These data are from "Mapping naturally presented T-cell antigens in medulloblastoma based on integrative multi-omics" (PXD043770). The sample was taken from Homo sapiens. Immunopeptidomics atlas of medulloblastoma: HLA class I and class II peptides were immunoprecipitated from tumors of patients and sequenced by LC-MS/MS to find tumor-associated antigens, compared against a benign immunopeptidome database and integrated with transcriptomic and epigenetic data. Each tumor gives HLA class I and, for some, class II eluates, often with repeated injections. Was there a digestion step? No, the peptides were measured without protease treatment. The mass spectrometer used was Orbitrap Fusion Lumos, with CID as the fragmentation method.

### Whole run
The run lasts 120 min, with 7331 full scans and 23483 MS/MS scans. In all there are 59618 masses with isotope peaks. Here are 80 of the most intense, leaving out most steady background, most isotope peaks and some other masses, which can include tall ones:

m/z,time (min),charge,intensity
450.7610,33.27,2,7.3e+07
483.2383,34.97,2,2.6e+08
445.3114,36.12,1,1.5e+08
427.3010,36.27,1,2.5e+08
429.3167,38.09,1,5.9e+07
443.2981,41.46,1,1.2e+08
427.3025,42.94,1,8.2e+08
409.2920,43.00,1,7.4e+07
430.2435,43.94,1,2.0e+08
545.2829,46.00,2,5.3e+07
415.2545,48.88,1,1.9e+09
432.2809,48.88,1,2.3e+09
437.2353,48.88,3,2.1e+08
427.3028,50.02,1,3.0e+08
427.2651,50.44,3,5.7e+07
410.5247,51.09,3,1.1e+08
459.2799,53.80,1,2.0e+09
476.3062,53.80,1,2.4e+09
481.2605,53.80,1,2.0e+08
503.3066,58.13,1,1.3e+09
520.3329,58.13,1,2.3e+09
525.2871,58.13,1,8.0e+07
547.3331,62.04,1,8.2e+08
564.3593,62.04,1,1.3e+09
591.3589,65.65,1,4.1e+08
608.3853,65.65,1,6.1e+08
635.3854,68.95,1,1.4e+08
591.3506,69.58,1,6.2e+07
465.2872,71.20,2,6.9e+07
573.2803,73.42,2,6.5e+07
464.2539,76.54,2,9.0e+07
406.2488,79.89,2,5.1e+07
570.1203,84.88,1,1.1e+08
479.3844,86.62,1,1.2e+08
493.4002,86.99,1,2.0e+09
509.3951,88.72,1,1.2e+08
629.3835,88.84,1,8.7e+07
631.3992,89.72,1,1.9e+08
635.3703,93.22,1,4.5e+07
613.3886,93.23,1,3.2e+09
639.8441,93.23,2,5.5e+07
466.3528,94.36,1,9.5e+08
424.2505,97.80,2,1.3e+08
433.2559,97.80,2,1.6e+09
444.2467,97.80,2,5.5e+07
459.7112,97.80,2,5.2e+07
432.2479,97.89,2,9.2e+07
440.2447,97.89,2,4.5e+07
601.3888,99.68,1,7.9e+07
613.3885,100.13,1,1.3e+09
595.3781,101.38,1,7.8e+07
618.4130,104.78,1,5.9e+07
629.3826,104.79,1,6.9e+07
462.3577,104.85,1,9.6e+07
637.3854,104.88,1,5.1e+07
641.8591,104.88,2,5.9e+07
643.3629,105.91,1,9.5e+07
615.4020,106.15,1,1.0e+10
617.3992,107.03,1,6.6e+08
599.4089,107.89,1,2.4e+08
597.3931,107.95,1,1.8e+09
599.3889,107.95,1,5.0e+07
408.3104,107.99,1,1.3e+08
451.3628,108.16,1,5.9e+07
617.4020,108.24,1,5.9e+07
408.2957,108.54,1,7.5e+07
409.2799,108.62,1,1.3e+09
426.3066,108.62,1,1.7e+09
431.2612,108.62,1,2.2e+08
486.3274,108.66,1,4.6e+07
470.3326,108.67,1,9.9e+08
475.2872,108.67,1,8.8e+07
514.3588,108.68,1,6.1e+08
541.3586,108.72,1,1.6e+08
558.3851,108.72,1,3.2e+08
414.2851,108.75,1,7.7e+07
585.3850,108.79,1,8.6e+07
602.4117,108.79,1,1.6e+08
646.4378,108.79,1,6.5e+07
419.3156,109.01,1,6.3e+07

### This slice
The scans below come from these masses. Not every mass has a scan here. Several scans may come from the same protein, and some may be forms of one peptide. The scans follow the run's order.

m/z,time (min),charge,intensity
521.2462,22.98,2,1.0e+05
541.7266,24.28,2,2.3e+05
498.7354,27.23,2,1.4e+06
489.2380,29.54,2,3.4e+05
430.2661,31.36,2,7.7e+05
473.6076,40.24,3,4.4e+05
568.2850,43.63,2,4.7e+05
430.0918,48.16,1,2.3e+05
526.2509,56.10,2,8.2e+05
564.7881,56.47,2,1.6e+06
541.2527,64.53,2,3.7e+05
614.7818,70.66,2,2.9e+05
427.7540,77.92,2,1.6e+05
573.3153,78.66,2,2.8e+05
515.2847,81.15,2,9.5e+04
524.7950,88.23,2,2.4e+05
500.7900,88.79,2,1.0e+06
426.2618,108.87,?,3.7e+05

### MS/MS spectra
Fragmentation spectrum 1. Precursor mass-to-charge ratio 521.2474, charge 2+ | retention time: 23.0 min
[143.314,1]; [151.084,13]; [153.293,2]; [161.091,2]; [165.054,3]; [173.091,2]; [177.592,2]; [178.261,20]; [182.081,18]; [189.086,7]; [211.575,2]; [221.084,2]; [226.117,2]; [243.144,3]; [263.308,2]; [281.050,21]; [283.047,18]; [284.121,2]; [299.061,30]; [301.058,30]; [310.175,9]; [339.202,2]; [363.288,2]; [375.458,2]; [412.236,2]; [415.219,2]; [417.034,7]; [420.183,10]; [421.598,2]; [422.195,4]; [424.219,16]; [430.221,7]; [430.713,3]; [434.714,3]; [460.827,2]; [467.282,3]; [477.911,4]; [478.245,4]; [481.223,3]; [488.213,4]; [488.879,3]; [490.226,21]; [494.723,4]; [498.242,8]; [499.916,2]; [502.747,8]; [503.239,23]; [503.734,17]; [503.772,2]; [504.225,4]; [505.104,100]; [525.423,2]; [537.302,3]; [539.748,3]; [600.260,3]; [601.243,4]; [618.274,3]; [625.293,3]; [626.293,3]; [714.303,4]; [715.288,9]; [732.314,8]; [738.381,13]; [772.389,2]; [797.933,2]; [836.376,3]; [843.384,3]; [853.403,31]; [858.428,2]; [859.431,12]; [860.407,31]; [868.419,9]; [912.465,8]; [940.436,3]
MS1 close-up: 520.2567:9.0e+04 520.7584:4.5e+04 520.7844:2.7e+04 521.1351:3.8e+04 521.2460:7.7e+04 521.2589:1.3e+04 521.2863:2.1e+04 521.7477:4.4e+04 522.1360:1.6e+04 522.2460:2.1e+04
Peak annotations:
mz,ion
182.081,y_1
310.175,y_2
424.219,y_3
537.302,y_4
738.381,y_6
853.403,y_7
940.436,y_8
189.086,b_2
618.274,b_6
732.314,b_7
860.407,b_8
430.713,b_8++
836.376,y_7-NH3
600.260,b_6-H2O
601.243,b_6-NH3
714.303,b_7-H2O
715.288,b_7-NH3
843.384,b_8-NH3
422.195,b_8-NH3++
161.091,a_2
Likeliest peptide: TSDSNLNKY (99%)

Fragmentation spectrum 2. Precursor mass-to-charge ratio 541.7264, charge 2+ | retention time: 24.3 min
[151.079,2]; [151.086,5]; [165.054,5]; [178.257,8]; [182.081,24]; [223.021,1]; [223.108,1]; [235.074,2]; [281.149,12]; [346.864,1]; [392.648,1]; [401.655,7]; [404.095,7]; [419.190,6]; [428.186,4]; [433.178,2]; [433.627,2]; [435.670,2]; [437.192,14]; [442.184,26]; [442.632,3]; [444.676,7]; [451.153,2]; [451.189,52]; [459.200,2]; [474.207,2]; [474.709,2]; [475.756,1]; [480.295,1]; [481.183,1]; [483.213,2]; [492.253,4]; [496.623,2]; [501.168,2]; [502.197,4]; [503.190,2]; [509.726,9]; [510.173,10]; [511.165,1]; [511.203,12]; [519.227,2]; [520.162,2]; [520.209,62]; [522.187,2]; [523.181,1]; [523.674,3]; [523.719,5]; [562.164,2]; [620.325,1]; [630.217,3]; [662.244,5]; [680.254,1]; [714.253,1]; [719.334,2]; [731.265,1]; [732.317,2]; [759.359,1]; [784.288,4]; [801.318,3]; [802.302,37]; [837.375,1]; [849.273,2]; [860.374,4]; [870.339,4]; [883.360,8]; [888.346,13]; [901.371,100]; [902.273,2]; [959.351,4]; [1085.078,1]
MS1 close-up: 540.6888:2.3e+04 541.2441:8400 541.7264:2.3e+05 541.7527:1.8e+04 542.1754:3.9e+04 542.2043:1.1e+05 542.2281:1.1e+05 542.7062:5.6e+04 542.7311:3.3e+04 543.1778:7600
Peak annotations:
mz,ion
182.081,y_1
281.149,y_2
719.334,y_6
235.074,b_2
630.217,b_5
731.265,b_6
802.302,b_7
401.655,b_7++
901.371,b_8
451.189,b_8++
459.200,y_8-H2O++
784.288,b_7-H2O
392.648,b_7-H2O++
837.375,b_8-CH4SO
883.360,b_8-H2O
442.184,b_8-H2O++
509.726,precursor-CH4SO++
Likeliest peptide: M[Oxidation]SEEHTAVY (98%)

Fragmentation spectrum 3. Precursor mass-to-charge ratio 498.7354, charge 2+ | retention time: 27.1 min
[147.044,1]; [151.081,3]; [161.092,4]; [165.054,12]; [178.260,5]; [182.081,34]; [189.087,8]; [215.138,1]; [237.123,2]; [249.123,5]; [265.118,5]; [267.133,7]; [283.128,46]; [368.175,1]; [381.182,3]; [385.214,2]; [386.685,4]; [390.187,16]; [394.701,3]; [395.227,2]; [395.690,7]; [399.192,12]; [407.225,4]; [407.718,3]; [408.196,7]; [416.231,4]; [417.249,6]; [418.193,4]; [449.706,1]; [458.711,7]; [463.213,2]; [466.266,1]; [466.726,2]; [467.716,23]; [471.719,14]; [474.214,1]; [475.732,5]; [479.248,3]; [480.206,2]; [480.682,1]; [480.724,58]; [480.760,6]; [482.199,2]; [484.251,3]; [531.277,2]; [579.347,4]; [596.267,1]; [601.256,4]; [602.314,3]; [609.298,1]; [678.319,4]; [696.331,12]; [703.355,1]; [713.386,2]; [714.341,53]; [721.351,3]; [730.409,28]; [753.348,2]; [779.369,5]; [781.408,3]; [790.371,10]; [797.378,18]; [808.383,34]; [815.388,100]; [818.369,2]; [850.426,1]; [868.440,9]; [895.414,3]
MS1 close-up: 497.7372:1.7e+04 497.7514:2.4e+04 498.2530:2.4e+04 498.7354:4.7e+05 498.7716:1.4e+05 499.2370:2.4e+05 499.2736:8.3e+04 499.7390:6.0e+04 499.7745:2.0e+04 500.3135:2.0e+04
Peak annotations:
mz,ion
182.081,y_1
283.128,y_2
721.351,y_6
808.383,y_7
895.414,y_8
189.087,b_2
601.256,b_6
714.341,b_7
815.388,b_8
408.196,b_8++
265.118,y_2-H2O
479.248,y_4-H2O
790.371,y_7-H2O
395.690,y_7-H2O++
482.199,b_5-H2O
696.331,b_7-H2O
797.378,b_8-H2O
399.192,b_8-H2O++
161.092,a_2
215.138,int TL
Likeliest peptide: TSSSHTLTY (99%)
Further peaks fit a co-eluting peptide: KSSDIAKTF [z=2] - y_2 267.133, y_3 395.227, b_4 418.193, y_4 466.266, b_5 531.277, y_5 579.347, b_6 602.314, b_7 730.409, y_7 781.408, y_8 868.440

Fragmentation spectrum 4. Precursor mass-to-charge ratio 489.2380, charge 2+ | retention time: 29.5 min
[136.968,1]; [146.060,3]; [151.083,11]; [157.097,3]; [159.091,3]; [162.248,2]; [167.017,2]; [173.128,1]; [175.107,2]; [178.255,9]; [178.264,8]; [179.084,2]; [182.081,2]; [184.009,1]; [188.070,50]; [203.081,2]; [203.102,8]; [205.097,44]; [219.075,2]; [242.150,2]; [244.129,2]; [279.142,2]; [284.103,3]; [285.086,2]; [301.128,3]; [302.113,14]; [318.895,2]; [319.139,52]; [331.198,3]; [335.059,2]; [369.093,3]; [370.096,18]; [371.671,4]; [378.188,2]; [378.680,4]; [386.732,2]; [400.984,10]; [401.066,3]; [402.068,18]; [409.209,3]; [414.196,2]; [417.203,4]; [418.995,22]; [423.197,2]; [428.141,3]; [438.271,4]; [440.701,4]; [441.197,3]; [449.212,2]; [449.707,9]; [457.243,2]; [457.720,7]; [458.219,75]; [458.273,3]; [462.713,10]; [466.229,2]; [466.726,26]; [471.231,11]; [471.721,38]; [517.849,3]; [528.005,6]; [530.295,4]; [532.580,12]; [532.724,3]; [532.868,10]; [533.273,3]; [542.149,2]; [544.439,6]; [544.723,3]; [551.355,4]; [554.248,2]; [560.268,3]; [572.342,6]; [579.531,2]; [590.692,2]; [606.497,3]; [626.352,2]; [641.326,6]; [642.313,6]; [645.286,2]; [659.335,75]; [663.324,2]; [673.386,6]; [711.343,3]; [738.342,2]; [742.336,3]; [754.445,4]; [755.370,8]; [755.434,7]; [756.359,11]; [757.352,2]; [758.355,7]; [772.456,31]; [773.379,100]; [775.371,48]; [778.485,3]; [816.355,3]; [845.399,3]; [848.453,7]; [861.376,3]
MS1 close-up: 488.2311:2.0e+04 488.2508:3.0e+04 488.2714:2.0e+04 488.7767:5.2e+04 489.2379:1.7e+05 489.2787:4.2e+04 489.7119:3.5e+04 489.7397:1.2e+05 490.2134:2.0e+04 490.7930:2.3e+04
Peak annotations:
mz,ion
205.097,y_1
319.139,y_2
775.371,y_6
203.102,b_2
331.198,b_3
560.268,b_5
659.335,b_6
773.379,b_7
301.128,y_2-H2O
302.113,y_2-NH3
641.326,b_6-H2O
642.313,b_6-NH3
755.370,b_7-H2O
756.359,b_7-NH3
378.188,b_7-H2O++
378.680,b_7-NH3++
175.107,a_2
457.243,int KNDV
159.091,imm(W)
Likeliest peptide: TTKNDVNW (99%)

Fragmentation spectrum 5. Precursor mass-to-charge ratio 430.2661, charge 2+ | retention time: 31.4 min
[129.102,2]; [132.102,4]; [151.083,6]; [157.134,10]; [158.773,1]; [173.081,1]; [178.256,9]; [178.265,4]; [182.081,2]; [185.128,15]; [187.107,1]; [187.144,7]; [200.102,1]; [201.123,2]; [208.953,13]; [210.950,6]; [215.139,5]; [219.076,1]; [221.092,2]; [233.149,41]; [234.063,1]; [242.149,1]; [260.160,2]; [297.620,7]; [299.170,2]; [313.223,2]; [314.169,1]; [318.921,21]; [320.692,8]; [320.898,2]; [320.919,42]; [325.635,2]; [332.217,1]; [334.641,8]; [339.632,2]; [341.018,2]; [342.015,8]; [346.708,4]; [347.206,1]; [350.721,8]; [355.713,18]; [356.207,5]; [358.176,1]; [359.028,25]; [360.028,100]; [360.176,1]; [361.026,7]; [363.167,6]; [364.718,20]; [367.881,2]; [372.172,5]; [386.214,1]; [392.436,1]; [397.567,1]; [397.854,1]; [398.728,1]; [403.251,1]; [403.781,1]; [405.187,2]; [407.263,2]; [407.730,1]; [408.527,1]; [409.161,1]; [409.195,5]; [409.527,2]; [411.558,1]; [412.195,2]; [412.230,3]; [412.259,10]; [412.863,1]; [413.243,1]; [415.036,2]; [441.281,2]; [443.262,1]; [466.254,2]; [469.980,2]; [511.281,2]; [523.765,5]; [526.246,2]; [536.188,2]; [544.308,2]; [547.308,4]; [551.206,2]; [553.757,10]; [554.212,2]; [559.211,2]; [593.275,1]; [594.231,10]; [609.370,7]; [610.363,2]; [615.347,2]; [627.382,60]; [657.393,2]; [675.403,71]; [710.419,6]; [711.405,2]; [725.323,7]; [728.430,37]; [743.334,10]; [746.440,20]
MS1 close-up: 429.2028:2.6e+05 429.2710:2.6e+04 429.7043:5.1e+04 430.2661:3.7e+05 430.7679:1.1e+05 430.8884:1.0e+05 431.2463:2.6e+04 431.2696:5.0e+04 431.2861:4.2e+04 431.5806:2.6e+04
Peak annotations:
mz,ion
132.102,y_1
233.149,y_2
332.217,y_3
547.308,y_5
675.403,y_6
746.440,y_7
185.128,b_2
313.223,b_3
441.281,b_4
627.382,b_6
728.430,b_7
364.718,b_7++
215.139,y_2-H2O
657.393,y_6-H2O
609.370,b_6-H2O
710.419,b_7-H2O
711.405,b_7-NH3
355.713,b_7-H2O++
356.207,b_7-NH3++
157.134,a_2
187.107,int SV
201.123,int VT
443.262,int KQSV
Likeliest peptide: IAKQSVTI (99%)

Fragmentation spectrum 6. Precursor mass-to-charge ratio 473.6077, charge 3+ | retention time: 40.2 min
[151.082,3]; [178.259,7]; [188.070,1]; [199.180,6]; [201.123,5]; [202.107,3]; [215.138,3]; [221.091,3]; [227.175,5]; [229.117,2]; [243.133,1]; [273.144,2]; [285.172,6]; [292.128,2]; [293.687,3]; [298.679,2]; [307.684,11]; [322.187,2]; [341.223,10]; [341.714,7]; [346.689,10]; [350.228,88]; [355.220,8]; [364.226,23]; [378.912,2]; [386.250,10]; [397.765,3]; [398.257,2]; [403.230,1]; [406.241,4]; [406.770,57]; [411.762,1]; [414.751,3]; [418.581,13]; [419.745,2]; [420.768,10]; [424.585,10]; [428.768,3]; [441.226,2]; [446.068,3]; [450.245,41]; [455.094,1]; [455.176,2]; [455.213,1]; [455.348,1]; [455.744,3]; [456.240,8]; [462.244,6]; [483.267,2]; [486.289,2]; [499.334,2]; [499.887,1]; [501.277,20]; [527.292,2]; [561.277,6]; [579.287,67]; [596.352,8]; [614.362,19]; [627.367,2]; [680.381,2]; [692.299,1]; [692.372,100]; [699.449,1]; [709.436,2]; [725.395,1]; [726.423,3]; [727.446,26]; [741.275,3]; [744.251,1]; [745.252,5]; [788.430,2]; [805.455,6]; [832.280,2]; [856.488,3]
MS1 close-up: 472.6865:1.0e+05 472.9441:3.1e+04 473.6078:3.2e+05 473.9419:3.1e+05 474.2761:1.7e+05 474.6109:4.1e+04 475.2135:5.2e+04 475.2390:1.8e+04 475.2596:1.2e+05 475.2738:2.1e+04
Peak annotations:
mz,ion
322.187,y_2
450.245,y_3
579.287,y_4
692.372,y_5
346.689,y_5++
805.455,y_6
403.230,y_6++
386.250,b_3
501.277,b_4
614.362,b_5
307.684,b_5++
727.446,b_6
364.226,b_6++
420.768,b_7++
627.367,b_10++
561.277,y_4-H2O
788.430,y_6-NH3
483.267,b_4-H2O
596.352,b_5-H2O
298.679,b_5-H2O++
709.436,b_6-H2O
355.220,b_6-H2O++
411.762,b_7-H2O++
699.449,a_6
199.180,int LI-CO
201.123,int DL-CO
215.138,int IE-CO
227.175,int LI
229.117,int DL
243.133,int IE
527.292,int IEQR
Likeliest peptide: RTKDLIIEQRF (99%)

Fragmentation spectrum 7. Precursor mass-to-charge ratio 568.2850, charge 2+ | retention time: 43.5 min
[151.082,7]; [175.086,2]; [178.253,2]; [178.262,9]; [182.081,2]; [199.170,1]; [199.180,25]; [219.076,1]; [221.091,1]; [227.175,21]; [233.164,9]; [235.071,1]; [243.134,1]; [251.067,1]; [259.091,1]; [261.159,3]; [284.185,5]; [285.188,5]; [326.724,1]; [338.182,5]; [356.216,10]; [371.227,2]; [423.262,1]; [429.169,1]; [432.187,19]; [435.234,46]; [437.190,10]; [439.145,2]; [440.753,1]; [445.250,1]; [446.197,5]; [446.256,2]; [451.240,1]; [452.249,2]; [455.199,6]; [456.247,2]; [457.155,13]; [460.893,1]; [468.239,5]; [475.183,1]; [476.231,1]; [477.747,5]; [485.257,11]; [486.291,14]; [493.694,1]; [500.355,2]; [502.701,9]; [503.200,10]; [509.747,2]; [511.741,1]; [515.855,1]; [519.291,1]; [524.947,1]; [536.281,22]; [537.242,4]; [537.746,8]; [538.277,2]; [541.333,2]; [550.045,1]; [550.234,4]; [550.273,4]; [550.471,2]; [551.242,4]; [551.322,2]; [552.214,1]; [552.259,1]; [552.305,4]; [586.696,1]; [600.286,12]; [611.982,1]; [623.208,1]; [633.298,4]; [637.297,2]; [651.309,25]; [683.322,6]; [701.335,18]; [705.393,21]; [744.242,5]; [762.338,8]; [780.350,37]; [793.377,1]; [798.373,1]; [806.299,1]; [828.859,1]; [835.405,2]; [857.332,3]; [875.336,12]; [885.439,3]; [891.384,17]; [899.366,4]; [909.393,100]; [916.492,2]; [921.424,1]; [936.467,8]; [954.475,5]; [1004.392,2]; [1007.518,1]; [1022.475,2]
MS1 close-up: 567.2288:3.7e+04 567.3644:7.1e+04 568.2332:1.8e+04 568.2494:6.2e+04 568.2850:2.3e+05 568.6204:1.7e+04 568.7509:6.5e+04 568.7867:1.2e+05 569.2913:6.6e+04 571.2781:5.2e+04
Peak annotations:
mz,ion
182.081,y_1
338.182,y_2
435.234,y_3
536.281,y_4
651.309,y_5
780.350,y_6
909.393,y_7
455.199,y_7++
1022.475,y_8
511.741,y_8++
227.175,b_2
356.216,b_3
485.257,b_4
600.286,b_5
701.335,b_6
477.747,b_8++
633.298,y_5-H2O
762.338,y_6-H2O
891.384,y_7-H2O
446.197,y_7-H2O++
683.322,b_6-H2O
199.180,a_2
243.134,int LE
259.091,int EE
Likeliest peptide: LLEEDTPRY (99%)

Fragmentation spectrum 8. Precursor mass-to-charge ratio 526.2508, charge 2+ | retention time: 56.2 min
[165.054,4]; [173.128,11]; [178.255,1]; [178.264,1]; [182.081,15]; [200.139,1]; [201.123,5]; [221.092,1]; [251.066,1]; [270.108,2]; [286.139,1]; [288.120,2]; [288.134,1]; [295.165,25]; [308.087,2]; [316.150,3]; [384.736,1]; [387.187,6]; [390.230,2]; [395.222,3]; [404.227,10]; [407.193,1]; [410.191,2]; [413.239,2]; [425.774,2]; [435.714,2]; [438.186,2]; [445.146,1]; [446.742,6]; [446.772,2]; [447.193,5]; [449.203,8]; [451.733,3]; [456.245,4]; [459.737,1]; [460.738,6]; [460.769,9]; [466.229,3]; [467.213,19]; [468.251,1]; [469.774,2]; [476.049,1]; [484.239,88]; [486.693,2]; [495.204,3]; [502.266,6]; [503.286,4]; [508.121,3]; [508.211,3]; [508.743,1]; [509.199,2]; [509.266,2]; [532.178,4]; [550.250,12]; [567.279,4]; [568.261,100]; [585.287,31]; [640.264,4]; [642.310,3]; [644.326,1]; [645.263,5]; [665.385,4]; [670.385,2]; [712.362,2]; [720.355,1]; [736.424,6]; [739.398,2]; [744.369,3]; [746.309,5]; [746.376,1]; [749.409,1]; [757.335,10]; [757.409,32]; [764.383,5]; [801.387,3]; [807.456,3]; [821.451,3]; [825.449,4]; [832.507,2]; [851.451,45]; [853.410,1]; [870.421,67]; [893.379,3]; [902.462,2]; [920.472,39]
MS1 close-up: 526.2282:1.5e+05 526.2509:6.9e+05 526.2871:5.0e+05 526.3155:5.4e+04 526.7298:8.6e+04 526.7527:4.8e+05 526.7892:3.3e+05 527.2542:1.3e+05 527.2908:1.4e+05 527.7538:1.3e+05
Peak annotations:
mz,ion
182.081,y_1
295.165,y_2
410.191,y_3
467.213,y_4
568.261,y_5
764.383,y_7
288.120,b_3
484.239,b_5
585.287,b_6
642.310,b_7
757.335,b_8
870.421,b_9
449.203,y_4-H2O
550.250,y_5-H2O
746.376,y_7-H2O
270.108,b_3-H2O
466.229,b_5-H2O
567.279,b_6-H2O
456.245,a_5
173.128,int VT-CO
201.123,int VT
286.139,int GDL
387.187,int TGDL
Likeliest peptide: ATDPVTGDLY (99%)

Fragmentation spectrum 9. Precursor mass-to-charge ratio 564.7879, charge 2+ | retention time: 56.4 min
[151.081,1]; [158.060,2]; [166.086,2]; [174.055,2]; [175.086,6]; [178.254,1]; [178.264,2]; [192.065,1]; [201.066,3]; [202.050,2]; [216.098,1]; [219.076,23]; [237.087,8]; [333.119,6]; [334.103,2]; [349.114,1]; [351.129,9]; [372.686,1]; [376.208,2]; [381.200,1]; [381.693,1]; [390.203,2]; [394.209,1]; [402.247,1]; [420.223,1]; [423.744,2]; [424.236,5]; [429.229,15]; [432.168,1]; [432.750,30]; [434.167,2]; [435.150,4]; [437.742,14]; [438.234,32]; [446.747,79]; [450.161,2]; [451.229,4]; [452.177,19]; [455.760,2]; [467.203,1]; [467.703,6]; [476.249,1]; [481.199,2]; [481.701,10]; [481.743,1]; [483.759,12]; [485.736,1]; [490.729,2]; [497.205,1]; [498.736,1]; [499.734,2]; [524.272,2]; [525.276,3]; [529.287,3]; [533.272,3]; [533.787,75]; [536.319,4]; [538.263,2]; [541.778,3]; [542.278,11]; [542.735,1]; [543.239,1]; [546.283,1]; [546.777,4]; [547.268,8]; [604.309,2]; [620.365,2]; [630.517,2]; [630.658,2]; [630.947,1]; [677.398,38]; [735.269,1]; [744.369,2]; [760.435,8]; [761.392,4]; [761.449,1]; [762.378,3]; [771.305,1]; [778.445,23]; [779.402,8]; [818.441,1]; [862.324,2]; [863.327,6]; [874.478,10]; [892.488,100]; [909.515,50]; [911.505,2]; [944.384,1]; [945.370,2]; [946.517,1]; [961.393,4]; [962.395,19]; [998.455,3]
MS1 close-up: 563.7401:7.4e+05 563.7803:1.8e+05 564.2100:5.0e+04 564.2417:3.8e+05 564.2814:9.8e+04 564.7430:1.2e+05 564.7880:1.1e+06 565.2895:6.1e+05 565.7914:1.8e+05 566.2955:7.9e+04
Peak annotations: none made
Likeliest peptide: no reliable match

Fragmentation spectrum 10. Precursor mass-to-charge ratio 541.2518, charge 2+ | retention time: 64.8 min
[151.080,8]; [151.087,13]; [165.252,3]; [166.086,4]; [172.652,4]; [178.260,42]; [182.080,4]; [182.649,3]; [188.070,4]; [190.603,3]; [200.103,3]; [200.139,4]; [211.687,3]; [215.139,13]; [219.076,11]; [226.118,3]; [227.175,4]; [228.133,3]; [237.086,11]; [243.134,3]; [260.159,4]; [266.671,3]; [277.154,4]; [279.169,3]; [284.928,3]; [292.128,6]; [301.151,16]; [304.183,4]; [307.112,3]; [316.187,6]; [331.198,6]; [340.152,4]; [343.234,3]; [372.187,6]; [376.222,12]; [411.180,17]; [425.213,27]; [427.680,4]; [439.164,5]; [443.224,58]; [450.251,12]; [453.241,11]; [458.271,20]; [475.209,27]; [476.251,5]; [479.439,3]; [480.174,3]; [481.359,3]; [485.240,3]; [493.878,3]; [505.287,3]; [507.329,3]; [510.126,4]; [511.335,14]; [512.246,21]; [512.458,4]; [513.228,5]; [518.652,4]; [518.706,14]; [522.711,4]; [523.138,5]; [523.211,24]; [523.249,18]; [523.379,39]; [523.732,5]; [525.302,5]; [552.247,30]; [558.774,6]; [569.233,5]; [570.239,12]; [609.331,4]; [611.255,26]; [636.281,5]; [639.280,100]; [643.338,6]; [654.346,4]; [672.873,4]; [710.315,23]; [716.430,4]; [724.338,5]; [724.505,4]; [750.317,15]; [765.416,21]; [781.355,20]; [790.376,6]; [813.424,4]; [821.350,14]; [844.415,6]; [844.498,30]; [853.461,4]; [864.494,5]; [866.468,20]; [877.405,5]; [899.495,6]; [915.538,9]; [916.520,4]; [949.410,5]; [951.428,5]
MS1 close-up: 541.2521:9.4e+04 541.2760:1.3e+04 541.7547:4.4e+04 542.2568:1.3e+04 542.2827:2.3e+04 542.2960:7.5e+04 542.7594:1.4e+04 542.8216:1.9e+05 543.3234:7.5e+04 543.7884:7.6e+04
Peak annotations:
mz,ion
292.128,y_2
439.164,y_3
552.247,y_4
639.280,y_5
710.315,y_6
781.355,y_7
301.151,b_3
372.187,b_4
443.224,b_5
643.338,b_7
790.376,b_8
877.405,b_9
425.213,b_5-H2O
512.246,b_6-H2O
513.228,b_6-NH3
Likeliest peptide: NSVAASLM[Oxidation]SW (99%)

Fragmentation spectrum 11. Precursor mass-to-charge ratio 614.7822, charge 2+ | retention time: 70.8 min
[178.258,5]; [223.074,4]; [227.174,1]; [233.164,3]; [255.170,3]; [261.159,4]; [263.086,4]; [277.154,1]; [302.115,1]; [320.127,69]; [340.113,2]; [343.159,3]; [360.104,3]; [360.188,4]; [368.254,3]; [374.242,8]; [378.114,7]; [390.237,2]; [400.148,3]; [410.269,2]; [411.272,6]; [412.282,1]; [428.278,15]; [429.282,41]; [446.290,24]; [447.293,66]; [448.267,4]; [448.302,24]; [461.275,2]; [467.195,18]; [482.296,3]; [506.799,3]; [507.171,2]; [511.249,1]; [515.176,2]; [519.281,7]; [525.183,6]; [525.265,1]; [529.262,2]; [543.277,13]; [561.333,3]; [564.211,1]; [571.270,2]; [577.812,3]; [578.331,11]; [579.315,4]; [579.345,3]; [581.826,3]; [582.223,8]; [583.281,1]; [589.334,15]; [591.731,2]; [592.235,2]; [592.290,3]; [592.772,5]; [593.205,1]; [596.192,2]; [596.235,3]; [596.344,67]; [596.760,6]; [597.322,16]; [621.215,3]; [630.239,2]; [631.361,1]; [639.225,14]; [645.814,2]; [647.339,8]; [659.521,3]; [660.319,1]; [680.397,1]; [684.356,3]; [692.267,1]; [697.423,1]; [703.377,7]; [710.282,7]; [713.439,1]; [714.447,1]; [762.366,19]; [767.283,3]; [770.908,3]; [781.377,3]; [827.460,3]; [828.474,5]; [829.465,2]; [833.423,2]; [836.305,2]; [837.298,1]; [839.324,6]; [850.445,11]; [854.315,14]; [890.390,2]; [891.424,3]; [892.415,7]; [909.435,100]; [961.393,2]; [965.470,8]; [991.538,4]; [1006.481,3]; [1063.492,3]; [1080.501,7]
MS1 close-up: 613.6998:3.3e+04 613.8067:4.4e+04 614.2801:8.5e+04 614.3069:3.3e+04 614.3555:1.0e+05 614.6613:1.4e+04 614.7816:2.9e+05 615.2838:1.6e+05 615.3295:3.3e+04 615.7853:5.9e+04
Peak annotations:
mz,ion
223.074,y_2
320.127,y_3
467.195,y_4
582.223,y_5
710.282,y_6
839.324,y_7
277.154,b_2
390.237,b_3
519.281,b_4
647.339,b_5
762.366,b_6
909.435,b_7
1006.481,b_8
302.115,y_3-H2O
564.211,y_5-H2O
692.267,y_6-H2O
891.424,b_7-H2O
892.415,b_7-NH3
Likeliest peptide: YLLEQDFPGM[Oxidation] (99%)
Further peaks fit a co-eluting peptide: FLLSQNFDDE [z=2] - b_2 261.159, y_2 263.086, b_3 374.242, y_3 378.114, b_4 461.275, y_4 525.183, b_5 589.334, y_5 639.225, b_6 703.377, y_6 767.283, b_7 850.445, y_7 854.315, b_8 965.470, b_9 1080.501

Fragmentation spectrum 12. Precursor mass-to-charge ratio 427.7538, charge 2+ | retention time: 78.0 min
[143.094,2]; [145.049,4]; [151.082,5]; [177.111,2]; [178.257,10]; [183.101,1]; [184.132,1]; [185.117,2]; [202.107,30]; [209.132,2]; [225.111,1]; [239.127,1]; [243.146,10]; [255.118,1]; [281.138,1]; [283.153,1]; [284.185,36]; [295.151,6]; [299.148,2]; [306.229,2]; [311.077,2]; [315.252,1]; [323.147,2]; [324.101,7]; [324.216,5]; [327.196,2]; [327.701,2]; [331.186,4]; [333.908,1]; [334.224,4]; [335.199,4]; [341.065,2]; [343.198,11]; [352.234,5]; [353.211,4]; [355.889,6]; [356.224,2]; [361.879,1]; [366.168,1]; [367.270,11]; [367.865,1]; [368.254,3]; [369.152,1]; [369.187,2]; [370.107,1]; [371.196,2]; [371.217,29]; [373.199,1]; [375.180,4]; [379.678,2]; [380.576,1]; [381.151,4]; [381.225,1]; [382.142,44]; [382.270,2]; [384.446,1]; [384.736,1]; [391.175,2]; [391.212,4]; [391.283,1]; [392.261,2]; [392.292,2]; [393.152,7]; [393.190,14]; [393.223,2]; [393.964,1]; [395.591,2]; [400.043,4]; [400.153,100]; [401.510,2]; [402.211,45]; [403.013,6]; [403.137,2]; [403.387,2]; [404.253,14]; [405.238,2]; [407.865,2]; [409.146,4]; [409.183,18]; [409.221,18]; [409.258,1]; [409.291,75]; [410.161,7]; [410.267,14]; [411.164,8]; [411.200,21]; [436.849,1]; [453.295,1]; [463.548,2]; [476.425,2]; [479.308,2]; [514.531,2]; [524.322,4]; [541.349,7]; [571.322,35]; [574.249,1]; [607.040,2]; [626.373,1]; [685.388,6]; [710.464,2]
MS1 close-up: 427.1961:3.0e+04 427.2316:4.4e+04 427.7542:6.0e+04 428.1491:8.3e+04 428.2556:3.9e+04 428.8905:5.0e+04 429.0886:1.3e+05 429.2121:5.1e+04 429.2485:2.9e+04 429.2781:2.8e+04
Peak annotations: none made
Likeliest peptide: no peptide assigned

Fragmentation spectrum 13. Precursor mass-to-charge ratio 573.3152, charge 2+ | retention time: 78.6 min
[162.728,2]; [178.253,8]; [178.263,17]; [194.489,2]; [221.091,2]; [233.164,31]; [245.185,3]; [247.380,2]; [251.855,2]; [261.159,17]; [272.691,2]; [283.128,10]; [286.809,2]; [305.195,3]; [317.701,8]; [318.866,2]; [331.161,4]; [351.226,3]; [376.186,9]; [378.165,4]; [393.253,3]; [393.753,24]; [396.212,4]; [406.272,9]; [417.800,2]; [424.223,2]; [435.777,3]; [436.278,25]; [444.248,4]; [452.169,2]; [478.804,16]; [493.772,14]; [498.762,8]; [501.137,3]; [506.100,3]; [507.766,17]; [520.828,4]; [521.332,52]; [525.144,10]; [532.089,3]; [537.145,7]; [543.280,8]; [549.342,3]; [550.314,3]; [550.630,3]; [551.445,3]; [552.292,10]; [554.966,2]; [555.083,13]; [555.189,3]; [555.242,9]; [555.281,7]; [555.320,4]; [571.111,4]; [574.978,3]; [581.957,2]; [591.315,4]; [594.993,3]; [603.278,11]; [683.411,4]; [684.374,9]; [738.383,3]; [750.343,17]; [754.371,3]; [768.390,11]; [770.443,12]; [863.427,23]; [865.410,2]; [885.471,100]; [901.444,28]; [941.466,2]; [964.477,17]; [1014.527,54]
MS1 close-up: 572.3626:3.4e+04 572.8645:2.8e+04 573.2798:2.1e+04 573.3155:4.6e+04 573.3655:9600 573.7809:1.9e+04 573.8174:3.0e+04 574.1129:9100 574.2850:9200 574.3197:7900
Peak annotations:
mz,ion
245.185,y_2
555.320,y_4
683.411,y_5
770.443,y_6
885.471,y_7
261.159,b_2
376.186,b_3
591.315,b_5
738.383,b_6
901.444,b_7
1014.527,b_8
507.766,b_8++
498.762,b_8-H2O++
233.164,a_2
331.161,int DSK
424.223,int FYL
444.248,int LDSK
Likeliest peptide: FLDSKFYLL (99%)
Further peaks fit a co-eluting peptide: YVDPQFLTY [z=2] - y_2 283.128, b_3 378.165, y_3 396.212, y_4 543.280, b_5 603.278, b_6 750.343, y_6 768.390, b_7 863.427, b_8 964.477

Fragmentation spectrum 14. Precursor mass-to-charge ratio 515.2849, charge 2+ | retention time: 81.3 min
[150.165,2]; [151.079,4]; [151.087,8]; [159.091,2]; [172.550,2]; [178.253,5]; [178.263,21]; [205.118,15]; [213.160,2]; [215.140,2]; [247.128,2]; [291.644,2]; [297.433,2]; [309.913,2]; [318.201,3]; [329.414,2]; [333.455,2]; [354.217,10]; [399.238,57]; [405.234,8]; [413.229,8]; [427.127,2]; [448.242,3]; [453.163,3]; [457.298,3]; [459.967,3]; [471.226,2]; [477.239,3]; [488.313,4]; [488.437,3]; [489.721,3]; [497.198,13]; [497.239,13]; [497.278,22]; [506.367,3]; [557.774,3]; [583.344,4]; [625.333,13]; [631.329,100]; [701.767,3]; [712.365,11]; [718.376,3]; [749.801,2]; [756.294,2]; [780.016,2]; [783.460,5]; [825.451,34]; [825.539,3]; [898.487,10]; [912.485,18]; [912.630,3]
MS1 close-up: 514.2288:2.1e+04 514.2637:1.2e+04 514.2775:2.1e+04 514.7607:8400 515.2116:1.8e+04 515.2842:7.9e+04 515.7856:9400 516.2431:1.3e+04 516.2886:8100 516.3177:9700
Peak annotations:
mz,ion
205.118,y_2
318.201,y_3
405.234,y_4
631.329,y_6
213.160,b_2
399.238,b_3
625.333,b_5
712.365,b_6
825.451,b_7
912.485,b_8
159.091,imm(W)
Likeliest peptide: VLWPESISV (99%)

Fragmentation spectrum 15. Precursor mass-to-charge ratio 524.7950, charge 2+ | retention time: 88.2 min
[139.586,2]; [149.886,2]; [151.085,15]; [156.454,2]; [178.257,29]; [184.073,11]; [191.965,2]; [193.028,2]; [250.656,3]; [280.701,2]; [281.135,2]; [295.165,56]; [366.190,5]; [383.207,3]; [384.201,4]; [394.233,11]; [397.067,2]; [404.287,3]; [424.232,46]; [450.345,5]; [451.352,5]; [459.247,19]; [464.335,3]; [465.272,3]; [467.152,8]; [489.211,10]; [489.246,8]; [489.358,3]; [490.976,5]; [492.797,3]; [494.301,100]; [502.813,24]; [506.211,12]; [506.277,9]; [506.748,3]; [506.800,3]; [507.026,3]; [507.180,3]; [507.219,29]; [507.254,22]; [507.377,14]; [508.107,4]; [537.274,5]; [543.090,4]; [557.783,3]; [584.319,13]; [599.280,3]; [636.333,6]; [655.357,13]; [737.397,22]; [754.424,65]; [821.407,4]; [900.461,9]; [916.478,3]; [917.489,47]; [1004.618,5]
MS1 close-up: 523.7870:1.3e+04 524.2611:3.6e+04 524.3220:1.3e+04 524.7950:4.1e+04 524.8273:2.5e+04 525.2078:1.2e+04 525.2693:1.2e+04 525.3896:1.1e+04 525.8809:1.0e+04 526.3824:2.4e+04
Peak annotations:
mz,ion
295.165,y_2
394.233,y_3
465.272,y_4
636.333,y_6
584.319,b_5
655.357,b_6
754.424,b_7
917.489,b_8
737.397,b_7-NH3
900.461,b_8-NH3
Likeliest peptide: LLWGNAVYL (99%)

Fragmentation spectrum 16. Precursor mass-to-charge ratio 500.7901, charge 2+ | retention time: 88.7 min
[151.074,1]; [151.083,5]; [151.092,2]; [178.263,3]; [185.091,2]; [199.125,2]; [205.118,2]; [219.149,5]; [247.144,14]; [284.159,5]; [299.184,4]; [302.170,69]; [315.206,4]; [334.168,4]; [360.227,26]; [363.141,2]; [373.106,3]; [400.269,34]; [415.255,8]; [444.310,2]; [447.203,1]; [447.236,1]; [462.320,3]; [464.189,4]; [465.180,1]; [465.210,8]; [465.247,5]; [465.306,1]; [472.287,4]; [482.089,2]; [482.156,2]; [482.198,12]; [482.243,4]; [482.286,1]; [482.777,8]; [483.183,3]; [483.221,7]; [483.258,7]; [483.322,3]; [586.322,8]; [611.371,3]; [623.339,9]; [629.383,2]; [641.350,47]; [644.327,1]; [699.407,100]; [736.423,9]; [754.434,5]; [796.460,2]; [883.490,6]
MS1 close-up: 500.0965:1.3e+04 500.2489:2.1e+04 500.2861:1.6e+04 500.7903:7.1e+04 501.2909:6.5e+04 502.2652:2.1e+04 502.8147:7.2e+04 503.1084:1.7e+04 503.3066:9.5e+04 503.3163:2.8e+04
Peak annotations:
mz,ion
205.118,y_2
302.170,y_3
415.255,y_4
641.350,y_6
754.434,y_7
247.144,b_2
360.227,b_3
586.322,b_5
699.407,b_6
796.460,b_7
883.490,b_8
284.159,y_3-H2O
623.339,y_6-H2O
736.423,y_7-H2O
219.149,a_2
185.091,int PS
Likeliest peptide: FVLPELPSV (99%)

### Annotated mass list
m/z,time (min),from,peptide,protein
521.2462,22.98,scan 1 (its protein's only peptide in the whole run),TSDSNLNKY,KCNH7 (rests on one peptide)
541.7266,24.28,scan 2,M[Oxidation]SEEHTAVY,WDR81
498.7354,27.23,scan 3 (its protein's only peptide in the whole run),TSSSHTLTY,NPTN (rests on one peptide)
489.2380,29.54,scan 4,TTKNDVNW,PICALM
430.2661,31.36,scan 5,IAKQSVTI,SKP1
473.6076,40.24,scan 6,RTKDLIIEQRF,HDLBP
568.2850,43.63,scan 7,LLEEDTPRY,SVIL
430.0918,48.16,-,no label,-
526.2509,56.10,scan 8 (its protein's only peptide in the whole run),ATDPVTGDLY,TENM3 (rests on one peptide)
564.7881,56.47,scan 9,no label,-
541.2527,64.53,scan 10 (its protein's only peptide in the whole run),NSVAASLM[Oxidation]SW,IFI6 (rests on one peptide)
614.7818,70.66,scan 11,YLLEQDFPGM[Oxidation],EHD4 (or a close relative)
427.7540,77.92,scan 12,no label,-
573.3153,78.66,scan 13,FLDSKFYLL,MAP1B
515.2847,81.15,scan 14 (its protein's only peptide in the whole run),VLWPESISV,IL4R (rests on one peptide)
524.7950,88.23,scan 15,LLWGNAVYL,KIF1B
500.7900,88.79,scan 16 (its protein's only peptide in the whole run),FVLPELPSV,IST1 (rests on one peptide)
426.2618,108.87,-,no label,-